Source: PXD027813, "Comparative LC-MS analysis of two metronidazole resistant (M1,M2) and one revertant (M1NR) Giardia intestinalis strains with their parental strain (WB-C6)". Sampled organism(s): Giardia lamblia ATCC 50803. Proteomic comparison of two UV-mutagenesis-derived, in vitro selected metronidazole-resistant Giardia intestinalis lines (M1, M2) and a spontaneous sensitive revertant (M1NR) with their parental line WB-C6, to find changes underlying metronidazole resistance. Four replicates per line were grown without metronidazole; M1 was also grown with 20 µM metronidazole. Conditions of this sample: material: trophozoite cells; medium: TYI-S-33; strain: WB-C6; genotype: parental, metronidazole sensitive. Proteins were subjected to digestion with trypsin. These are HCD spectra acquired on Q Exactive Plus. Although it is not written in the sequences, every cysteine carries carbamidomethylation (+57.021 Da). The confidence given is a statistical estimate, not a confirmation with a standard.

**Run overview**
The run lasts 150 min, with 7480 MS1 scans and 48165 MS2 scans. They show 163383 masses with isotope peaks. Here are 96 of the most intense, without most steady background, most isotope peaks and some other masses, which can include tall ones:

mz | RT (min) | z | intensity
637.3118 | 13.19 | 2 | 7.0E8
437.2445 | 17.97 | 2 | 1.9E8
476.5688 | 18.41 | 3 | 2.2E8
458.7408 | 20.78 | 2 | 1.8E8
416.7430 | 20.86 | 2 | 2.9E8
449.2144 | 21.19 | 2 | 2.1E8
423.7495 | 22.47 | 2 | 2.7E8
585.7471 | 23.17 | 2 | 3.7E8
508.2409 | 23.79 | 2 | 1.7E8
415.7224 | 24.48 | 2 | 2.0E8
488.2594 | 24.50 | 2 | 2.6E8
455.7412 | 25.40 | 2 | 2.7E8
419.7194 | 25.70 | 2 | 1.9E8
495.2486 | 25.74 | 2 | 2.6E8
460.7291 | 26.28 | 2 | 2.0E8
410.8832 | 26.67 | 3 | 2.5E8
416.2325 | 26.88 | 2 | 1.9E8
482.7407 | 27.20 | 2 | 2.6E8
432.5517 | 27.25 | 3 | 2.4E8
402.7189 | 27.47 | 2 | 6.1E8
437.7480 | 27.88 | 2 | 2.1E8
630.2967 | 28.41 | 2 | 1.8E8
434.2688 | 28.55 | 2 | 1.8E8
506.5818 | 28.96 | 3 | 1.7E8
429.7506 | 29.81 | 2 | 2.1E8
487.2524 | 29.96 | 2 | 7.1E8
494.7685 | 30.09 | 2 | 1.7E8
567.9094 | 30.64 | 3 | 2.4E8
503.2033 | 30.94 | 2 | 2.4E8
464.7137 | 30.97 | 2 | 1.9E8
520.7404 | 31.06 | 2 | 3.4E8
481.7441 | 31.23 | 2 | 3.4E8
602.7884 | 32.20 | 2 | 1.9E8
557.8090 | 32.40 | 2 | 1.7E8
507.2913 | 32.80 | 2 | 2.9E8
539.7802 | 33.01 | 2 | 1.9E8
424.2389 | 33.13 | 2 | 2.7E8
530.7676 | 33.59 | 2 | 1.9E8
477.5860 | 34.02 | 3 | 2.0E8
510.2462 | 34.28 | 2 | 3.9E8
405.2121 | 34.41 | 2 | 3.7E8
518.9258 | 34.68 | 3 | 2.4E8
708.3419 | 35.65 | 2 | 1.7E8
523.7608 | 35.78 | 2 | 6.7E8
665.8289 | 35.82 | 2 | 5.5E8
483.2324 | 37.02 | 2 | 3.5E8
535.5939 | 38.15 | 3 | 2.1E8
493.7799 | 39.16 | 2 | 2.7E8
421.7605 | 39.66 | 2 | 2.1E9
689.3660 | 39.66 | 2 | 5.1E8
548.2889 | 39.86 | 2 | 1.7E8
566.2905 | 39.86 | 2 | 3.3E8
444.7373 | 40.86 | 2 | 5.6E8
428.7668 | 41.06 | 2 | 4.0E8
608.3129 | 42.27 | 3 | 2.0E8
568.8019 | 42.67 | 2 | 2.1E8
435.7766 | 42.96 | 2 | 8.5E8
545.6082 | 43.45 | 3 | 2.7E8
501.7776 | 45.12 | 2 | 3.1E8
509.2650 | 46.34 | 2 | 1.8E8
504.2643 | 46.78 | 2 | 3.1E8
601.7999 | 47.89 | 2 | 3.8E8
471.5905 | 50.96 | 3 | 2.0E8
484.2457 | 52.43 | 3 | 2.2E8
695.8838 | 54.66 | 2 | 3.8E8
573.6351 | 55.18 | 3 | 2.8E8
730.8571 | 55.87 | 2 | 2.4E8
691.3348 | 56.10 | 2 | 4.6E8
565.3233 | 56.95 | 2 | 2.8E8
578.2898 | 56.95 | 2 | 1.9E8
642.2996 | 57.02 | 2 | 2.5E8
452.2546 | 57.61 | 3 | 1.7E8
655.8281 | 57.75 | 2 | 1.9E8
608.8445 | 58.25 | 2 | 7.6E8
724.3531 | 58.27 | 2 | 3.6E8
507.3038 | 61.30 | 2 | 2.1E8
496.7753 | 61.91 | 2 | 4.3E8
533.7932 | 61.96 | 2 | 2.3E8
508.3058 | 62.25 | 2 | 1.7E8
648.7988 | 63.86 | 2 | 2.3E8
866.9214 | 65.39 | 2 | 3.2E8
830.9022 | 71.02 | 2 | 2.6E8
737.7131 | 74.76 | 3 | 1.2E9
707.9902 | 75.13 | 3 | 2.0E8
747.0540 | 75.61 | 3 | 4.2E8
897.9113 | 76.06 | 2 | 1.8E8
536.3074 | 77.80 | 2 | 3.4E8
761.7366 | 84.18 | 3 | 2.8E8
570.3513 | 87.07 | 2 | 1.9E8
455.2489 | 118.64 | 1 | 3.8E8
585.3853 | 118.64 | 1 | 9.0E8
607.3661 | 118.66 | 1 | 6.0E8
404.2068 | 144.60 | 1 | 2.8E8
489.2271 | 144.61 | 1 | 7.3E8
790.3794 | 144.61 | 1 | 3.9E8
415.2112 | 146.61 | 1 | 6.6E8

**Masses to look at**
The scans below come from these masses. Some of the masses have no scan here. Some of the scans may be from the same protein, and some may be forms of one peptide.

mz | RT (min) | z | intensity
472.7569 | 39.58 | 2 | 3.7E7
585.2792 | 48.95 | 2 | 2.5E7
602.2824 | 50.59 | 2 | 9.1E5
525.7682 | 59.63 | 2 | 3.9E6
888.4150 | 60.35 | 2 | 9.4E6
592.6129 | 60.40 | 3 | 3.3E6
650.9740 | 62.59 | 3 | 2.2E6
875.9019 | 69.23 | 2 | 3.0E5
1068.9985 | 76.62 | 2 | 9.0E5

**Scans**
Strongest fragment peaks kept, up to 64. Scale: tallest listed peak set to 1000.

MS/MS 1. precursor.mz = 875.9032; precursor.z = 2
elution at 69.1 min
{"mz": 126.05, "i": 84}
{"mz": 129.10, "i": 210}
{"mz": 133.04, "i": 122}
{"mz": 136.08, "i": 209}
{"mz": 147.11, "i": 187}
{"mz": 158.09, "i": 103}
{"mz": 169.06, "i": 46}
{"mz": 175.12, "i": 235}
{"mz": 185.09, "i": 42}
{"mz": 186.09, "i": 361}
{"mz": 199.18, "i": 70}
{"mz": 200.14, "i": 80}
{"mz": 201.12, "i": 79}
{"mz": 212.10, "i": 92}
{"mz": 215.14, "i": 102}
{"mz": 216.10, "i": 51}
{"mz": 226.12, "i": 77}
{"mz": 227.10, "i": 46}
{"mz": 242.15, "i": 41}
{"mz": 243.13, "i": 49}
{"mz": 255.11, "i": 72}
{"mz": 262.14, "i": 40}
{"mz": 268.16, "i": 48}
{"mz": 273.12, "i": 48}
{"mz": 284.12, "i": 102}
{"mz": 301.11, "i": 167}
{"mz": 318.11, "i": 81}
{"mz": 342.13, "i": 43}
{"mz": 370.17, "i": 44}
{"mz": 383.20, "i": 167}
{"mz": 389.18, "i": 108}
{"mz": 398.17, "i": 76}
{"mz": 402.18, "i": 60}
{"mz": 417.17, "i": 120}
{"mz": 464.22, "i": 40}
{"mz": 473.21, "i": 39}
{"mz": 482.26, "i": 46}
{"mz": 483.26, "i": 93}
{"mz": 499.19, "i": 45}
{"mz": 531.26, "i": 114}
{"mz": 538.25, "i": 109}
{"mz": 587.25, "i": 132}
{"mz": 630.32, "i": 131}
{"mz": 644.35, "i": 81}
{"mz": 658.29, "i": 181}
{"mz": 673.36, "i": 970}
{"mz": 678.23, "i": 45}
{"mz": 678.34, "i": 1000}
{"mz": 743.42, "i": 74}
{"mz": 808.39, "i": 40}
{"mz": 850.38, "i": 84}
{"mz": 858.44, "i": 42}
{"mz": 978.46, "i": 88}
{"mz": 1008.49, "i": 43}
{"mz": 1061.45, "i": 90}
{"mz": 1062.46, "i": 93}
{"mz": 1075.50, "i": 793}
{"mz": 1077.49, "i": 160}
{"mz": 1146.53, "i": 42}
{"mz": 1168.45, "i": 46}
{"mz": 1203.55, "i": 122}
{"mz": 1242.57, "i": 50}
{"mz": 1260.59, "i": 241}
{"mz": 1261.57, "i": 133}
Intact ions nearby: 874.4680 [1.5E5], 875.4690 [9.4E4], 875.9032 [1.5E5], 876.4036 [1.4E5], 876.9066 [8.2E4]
Interpretation: ASAGGFGGAPGAGDPGAFMR, 0.90
Ion assignments: 175.12: y1 | 678.34: y6 | 850.38: y8 | 978.46: y10 | 1075.50: y11 | 538.25: y11²⁺ | 1146.53: y12 | 1203.55: y13 | 1260.59: y14 | 158.09: y1-NH3 | 1242.57: y14-H2O | 212.10: b3-H2O | 473.21: b6-H2O | 587.25: b8-H2O | 658.29: b9-H2O | 186.09: internal-AGG | 216.10: internal-SAG | 226.12: internal-GAP | 273.12: internal-SAGG | 301.11: internal-GAGD | 398.17: internal-PGAGD

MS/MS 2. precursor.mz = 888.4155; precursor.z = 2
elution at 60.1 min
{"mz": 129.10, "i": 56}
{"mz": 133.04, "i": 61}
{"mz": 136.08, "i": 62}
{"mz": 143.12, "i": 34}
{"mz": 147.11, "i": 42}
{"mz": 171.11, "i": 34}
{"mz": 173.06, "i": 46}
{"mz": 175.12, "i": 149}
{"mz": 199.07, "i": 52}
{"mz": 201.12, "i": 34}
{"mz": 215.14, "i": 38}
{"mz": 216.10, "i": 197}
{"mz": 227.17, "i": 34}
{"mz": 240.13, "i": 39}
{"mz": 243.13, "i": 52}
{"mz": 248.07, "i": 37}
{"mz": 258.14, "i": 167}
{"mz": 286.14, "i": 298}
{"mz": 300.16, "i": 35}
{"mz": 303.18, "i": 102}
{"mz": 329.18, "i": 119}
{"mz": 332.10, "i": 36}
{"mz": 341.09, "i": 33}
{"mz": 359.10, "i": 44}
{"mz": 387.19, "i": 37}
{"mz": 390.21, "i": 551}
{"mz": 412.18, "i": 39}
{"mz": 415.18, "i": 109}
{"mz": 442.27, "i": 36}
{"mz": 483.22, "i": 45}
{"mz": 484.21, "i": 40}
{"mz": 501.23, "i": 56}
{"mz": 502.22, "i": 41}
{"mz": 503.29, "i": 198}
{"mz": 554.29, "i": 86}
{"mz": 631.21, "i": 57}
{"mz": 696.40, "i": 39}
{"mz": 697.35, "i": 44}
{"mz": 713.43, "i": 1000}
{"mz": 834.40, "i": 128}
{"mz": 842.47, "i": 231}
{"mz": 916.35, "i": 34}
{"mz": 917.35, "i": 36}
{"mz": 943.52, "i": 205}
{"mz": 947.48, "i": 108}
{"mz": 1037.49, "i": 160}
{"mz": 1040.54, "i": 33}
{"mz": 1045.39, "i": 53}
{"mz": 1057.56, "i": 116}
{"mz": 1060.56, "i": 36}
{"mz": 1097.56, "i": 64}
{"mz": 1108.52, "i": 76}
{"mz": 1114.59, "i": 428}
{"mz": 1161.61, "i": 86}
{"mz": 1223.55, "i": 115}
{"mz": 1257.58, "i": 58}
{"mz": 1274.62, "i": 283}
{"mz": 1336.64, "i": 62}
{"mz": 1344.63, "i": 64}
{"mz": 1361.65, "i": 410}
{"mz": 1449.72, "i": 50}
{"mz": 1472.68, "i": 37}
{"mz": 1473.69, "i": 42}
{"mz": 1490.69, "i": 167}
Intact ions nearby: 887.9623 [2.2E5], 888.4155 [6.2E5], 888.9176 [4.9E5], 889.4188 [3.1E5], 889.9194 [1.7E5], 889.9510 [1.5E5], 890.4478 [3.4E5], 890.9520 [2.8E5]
Interpretation: DGIESCGNTEPLLSQR, 0.99
Ion assignments: 175.12: y1 | 303.18: y2 | 390.21: y3 | 503.29: y4 | 713.43: y6 | 842.47: y7 | 943.52: y8 | 1057.56: y9 | 1114.59: y10 | 1274.62: y11 | 1361.65: y12 | 1490.69: y13 | 173.06: b2 | 286.14: b3 | 415.18: b4 | 502.22: b5 | 696.40: y6-NH3 | 1040.54: y9-NH3 | 1097.56: y10-NH3 | 1257.58: y11-NH3 | 1472.68: y13-H2O | 916.35: b9-H2O | 1045.39: b10-H2O | 258.14: a3 | 387.19: a4 | 143.12: internal-GI-CO | 171.11: internal-GI | 201.12: internal-LS | 215.14: internal-IE-CO | 216.10: internal-NT | 227.17: internal-LL | 243.13: internal-IE | 248.07: internal-SC | 300.16: internal-GIE | 329.18: internal-LSQ | 332.10: internal-CGN | 442.27: internal-LLSQ | 133.04: Imm-C(cam) | 917.35: b9-H2O isotope | 1473.69: y13-H2O isotope

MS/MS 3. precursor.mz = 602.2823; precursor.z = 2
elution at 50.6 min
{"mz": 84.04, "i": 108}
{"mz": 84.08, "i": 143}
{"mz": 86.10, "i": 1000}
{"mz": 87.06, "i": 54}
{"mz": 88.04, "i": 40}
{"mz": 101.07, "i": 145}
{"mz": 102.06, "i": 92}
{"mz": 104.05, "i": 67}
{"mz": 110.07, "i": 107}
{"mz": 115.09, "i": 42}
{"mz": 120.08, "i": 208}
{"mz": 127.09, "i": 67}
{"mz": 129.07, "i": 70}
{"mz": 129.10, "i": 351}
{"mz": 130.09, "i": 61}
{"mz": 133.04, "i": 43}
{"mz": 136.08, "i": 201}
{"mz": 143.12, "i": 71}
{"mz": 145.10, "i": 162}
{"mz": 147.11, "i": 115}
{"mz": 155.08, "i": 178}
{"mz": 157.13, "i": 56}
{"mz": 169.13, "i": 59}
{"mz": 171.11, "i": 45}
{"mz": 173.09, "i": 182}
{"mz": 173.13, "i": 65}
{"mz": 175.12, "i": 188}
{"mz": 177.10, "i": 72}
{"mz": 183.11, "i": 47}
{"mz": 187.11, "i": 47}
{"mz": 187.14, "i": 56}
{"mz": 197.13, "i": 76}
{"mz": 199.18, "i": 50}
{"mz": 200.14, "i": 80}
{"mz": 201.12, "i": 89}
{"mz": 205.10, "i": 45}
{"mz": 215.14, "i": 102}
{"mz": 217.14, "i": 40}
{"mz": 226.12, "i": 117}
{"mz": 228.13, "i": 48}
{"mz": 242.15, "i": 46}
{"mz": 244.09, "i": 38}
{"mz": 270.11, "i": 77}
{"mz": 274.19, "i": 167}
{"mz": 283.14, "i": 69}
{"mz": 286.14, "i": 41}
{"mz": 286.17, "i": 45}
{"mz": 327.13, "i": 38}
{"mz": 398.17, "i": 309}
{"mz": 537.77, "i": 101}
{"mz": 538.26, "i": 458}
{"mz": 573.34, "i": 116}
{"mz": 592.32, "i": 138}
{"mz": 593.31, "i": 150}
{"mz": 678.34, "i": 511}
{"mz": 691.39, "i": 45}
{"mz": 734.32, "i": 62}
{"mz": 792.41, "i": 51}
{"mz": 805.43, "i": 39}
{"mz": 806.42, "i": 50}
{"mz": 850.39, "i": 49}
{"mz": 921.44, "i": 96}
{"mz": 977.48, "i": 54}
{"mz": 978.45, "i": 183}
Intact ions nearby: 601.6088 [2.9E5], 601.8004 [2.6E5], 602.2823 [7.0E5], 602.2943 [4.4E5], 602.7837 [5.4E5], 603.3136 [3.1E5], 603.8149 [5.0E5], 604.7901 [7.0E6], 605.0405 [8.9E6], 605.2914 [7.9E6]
Relative to scan 1, the neutral mass is about 547.24 Da lighter. Recurring here: that scan's y1, y6, y8, y10 and y11²⁺.
Interpretation: GAPGAGDPGAFMR, 0.99
Ion assignments: 175.12: y1 | 678.34: y6 | 850.39: y8 | 921.44: y9 | 978.45: y10 | 538.26: y11²⁺ | 129.07: b2 | 226.12: b3 | 283.14: b4 | 101.07: a2 | 244.09: internal-AGD | 270.11: internal-GDP | 327.13: internal-GDPG | 398.17: internal-PGAGD | 88.04: Imm-D | 104.05: Imm-M | 120.08: Imm-F

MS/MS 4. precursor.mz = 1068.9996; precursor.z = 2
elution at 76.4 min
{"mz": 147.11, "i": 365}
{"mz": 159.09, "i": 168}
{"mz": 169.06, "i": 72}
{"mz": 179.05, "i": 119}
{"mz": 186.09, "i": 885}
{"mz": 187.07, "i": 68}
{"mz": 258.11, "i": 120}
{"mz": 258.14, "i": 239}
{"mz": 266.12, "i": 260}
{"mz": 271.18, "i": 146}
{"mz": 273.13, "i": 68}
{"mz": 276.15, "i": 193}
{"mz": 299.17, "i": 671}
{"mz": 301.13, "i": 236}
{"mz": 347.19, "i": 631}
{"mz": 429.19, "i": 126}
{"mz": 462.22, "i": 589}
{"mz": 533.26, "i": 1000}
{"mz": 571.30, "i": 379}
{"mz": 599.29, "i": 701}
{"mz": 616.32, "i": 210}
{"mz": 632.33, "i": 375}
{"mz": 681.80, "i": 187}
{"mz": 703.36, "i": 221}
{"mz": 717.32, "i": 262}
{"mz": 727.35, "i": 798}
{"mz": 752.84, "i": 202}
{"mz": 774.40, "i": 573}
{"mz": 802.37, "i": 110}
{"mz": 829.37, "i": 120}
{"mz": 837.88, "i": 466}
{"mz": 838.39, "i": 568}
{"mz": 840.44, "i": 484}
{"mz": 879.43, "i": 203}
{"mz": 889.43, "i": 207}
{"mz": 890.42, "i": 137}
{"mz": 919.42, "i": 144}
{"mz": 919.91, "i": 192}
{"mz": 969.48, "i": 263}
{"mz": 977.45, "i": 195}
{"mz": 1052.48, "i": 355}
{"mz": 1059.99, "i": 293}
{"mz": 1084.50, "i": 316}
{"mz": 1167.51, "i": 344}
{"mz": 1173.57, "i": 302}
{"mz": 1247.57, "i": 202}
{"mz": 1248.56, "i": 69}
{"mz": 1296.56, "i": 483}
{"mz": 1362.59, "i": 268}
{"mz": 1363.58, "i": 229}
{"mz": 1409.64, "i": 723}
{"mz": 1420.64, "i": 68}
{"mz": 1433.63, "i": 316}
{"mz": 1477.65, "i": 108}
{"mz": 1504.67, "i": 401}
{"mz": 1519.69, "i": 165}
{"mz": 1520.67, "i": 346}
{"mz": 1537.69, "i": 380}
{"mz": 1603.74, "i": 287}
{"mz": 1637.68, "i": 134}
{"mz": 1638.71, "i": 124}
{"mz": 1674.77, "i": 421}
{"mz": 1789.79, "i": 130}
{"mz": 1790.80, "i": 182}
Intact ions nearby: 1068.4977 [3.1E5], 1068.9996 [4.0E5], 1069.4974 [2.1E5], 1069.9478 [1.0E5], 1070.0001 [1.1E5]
Interpretation: ANIYHQLEDYDAAVADAEK with an M+1 precursor, 0.99
Ion assignments: 147.11: y1 | 276.15: y2 | 347.19: y3 | 462.22: y4 | 533.26: y5 | 632.33: y6 | 703.36: y7 | 774.40: y8 | 889.43: y9 | 1052.48: y10 | 1167.51: y11 | 1296.56: y12 | 1409.64: y13 | 1537.69: y14 | 919.42: y16²⁺ | 186.09: b2 | 299.17: b3 | 599.29: b5 | 727.35: b6 | 840.44: b7 | 969.48: b8 | 1084.50: b9 | 1247.57: b10 | 1362.59: b11 | 681.80: b11²⁺ | 1433.63: b12 | 717.32: b12²⁺ | 1504.67: b13 | 752.84: b13²⁺ | 1603.74: b14 | 802.37: b14²⁺ | 1674.77: b15 | 837.88: b15²⁺ | 1789.79: b16 | 258.14: y2-H2O | 1519.69: y14-H2O | 1520.67: y14-NH3 | 169.06: b2-NH3 | 829.37: b15-NH3²⁺ | 271.18: a3 | 571.30: a5 | 1059.99: precursor-NH3²⁺ | 187.07: internal-DA | 258.11: internal-DAA | 266.12: internal-HQ | 273.13: internal-YH-CO | 301.13: internal-YH | 429.19: internal-YHQ | 838.39: b15²⁺ isotope | 919.91: y16²⁺ isotope | 1790.80: b16 isotope

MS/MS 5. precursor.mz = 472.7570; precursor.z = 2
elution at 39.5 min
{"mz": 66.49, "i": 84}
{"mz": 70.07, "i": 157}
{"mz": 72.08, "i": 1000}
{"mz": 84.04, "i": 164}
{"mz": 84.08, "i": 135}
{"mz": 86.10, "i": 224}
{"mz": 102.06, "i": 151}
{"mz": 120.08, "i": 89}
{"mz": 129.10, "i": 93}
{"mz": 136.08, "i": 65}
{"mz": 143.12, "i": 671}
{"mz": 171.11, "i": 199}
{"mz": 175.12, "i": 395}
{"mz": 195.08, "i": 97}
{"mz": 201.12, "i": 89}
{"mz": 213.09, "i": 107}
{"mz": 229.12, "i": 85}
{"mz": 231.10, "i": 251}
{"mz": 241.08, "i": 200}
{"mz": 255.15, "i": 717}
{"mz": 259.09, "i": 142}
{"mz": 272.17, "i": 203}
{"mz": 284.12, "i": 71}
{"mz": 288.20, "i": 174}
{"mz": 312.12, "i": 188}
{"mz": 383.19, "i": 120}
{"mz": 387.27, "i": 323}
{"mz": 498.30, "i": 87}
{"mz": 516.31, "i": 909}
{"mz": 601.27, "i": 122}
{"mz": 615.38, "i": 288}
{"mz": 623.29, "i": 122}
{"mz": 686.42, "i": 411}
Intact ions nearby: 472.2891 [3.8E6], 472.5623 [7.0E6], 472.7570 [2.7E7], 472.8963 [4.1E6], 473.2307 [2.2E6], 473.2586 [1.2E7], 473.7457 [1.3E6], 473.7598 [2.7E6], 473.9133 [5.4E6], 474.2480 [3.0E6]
Interpretation: EEAVEVLR, 0.99
Ion assignments: 175.12: y1 | 288.20: y2 | 387.27: y3 | 516.31: y4 | 615.38: y5 | 686.42: y6 | 259.09: b2 | 498.30: y4-H2O | 241.08: b2-H2O | 312.12: b3-H2O | 102.06: a1 | 231.10: a2 | 143.12: internal-AV-CO | 171.11: internal-AV | 201.12: internal-VE-CO | 229.12: internal-VE | 72.08: Imm-V | 84.04: Imm-E-H2O | 86.10: Imm-L/I

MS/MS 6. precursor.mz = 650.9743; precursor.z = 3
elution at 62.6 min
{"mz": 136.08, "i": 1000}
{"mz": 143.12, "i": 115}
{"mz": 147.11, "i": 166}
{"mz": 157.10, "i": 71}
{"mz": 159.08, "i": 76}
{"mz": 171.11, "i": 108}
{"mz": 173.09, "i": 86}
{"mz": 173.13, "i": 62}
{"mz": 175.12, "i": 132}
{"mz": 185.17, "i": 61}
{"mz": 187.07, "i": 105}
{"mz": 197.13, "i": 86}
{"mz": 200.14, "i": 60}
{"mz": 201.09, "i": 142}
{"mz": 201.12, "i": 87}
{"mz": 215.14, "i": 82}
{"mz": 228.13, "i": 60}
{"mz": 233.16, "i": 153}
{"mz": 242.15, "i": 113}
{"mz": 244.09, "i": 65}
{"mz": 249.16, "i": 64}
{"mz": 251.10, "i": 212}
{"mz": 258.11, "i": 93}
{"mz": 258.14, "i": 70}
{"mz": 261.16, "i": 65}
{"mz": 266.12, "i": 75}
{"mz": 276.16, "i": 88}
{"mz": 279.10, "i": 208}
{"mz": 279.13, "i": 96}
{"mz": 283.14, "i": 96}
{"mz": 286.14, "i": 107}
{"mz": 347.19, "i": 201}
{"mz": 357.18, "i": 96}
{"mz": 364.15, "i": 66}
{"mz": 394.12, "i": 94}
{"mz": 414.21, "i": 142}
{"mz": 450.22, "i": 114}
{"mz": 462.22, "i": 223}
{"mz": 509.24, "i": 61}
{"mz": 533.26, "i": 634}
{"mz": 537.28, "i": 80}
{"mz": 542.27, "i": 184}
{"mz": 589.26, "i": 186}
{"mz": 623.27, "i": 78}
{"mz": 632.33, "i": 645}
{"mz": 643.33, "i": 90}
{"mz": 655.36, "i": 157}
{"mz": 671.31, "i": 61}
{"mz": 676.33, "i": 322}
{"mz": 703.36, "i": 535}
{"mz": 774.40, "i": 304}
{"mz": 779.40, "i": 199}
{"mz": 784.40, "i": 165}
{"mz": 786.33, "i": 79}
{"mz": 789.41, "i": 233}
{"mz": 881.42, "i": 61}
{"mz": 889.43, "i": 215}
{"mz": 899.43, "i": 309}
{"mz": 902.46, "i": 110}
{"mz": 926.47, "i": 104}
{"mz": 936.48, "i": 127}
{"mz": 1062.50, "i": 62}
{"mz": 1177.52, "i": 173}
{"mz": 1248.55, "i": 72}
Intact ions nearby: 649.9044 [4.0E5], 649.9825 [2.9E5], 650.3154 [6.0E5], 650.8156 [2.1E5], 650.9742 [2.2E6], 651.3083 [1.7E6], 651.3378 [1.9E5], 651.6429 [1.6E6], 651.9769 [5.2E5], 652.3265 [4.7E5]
Interpretation: IYHQLEDYDAAVADAEK, 0.99
Ion assignments: 147.11: y1 | 276.16: y2 | 347.19: y3 | 462.22: y4 | 533.26: y5 | 632.33: y6 | 703.36: y7 | 774.40: y8 | 889.43: y9 | 414.21: b3 | 542.27: b4 | 655.36: b5 | 784.40: b6 | 899.43: b7 | 450.22: b7²⁺ | 1177.52: b9 | 589.26: b9²⁺ | 1248.55: b10 | 258.14: y2-H2O | 881.42: b7-H2O | 249.16: a2 | 143.12: internal-AV-CO | 159.08: internal-DA-CO | 171.11: internal-AV | 173.09: internal-AE-CO | 187.07: internal-DA | 201.09: internal-AE | 242.15: internal-QL | 251.10: internal-DY-CO | 258.11: internal-DAA | 266.12: internal-HQ | 279.10: internal-DY | 286.14: internal-VAD | 357.18: internal-DAAV | 394.12: internal-DYD | 136.08: Imm-Y

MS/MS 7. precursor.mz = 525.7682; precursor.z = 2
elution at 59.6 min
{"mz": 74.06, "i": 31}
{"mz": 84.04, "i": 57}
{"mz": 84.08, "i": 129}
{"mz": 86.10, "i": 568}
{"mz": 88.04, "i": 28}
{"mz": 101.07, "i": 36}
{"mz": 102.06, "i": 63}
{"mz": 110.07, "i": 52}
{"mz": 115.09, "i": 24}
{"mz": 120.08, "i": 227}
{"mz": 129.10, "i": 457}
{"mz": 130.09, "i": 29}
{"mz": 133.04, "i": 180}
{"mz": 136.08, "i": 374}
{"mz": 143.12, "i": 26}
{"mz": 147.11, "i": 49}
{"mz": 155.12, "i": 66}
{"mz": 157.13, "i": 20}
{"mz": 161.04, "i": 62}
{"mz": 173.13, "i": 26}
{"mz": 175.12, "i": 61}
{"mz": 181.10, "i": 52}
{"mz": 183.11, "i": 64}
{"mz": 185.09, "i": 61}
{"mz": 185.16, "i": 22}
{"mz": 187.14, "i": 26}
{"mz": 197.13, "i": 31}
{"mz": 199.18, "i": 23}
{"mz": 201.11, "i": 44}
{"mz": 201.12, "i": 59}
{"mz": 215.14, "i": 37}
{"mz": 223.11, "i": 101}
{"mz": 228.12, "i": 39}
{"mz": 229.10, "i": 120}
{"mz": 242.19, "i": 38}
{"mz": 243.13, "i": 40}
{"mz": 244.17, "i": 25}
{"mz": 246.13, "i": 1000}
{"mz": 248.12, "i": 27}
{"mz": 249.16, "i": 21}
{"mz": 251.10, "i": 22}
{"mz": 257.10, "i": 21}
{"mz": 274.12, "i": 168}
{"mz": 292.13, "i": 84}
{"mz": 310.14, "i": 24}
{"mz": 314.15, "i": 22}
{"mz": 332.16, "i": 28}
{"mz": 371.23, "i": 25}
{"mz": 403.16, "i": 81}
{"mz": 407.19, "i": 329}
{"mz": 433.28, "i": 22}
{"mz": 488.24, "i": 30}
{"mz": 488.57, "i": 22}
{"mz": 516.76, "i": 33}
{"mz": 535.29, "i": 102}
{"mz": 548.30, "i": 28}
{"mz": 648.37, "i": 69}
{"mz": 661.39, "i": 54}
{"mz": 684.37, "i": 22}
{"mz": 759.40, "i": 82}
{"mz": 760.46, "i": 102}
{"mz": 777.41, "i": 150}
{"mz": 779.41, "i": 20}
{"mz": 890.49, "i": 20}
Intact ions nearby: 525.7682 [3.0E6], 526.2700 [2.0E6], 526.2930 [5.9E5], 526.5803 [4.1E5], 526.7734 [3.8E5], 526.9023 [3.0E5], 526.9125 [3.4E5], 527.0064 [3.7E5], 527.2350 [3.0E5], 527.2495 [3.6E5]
Interpretation: CIELKPSFG, 0.99
Ion assignments: 223.11: y2 | 310.14: y3 | 407.19: y4 | 535.29: y5 | 648.37: y6 | 777.41: y7 | 890.49: y8 | 274.12: b2 | 403.16: b3 | 292.13: y3-H2O | 759.40: y7-H2O | 133.04: a1 | 246.13: a2 | 516.76: precursor-H2O²⁺ | 185.09: internal-PS | 215.14: internal-IE-CO | 242.19: internal-LK | 243.13: internal-IE | 371.23: internal-ELK | 84.04: Imm-E-H2O | 84.08: Imm-K-NH3 | 86.10: Imm-L/I | 102.06: Imm-E | 120.08: Imm-F

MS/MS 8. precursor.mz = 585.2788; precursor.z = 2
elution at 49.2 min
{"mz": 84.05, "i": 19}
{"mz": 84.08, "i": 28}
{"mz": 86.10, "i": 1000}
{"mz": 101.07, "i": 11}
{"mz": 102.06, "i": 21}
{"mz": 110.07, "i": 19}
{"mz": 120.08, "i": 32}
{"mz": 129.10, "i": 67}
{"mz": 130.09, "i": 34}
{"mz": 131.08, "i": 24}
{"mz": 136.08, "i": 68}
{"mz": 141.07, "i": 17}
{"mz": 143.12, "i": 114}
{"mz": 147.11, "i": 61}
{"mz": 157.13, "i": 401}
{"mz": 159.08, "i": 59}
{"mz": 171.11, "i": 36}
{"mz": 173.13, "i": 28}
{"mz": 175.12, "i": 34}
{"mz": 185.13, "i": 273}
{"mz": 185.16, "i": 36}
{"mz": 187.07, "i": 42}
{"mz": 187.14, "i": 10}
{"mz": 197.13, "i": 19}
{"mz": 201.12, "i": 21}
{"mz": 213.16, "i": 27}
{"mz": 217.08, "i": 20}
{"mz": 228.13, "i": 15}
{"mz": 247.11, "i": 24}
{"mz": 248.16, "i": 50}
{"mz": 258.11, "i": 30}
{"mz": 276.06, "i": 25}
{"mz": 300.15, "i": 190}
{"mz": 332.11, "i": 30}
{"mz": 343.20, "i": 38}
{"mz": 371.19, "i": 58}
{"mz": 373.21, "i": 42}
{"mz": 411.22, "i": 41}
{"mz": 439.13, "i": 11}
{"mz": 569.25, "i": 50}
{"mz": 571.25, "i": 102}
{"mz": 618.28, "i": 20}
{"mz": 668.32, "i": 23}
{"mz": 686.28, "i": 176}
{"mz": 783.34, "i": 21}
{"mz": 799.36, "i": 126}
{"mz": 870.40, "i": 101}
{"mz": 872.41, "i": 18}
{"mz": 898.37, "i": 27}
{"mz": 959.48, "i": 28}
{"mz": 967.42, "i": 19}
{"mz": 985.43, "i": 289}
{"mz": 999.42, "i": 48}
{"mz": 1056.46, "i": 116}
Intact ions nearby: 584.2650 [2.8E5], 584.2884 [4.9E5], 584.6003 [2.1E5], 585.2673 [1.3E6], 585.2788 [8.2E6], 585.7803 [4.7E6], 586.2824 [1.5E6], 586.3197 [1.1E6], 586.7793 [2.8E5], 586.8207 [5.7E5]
Interpretation: LADAIDCYTK, 0.99
Ion assignments: 147.11: y1 | 248.16: y2 | 411.22: y3 | 571.25: y4 | 686.28: y5 | 799.36: y6 | 870.40: y7 | 985.43: y8 | 1056.46: y9 | 185.13: b2 | 300.15: b3 | 371.19: b4 | 129.10: y1-H2O | 130.09: y1-NH3 | 967.42: y8-H2O | 157.13: a2 | 343.20: a4 | 159.08: internal-AD-CO | 187.07: internal-AD | 258.11: internal-ADA | 276.06: internal-DC | 439.13: internal-DCY | 84.08: Imm-K-NH3 | 86.10: Imm-L/I | 136.08: Imm-Y

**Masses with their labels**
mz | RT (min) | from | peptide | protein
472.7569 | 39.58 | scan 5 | EEAVEVLR | Stress-induced-phosphoprotein 1 (A8BX22)
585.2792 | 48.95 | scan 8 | LADAIDCYTK | Stress-induced-phosphoprotein 1 (A8BX22)
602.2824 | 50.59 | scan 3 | GAPGAGDPGAFMR | Stress-induced-phosphoprotein 1 (A8BX22)
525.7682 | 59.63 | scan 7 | CIELKPSFG | Stress-induced-phosphoprotein 1 (A8BX22)
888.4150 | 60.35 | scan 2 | DGIESCGNTEPLLSQR | Stress-induced-phosphoprotein 1 (A8BX22)
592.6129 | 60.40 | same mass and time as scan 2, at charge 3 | DGIESCGNTEPLLSQR | Stress-induced-phosphoprotein 1 (A8BX22)
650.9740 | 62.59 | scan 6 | IYHQLEDYDAAVADAEK | Stress-induced-phosphoprotein 1 (A8BX22)
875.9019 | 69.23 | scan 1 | ASAGGFGGAPGAGDPGAFMR | Stress-induced-phosphoprotein 1 (A8BX22)
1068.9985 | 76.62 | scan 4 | ANIYHQLEDYDAAVADAEK with an M+1 precursor | Stress-induced-phosphoprotein 1 (A8BX22)

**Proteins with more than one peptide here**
- Scans 1, 2, 3, 4, 5, 6, 7 and 8: 8 peptides of Stress-induced-phosphoprotein 1 (GL50803_0027310, A8BX22). These scans cover residues 19-28, 44-71, 88-111 and 117-136 of its 587 residues.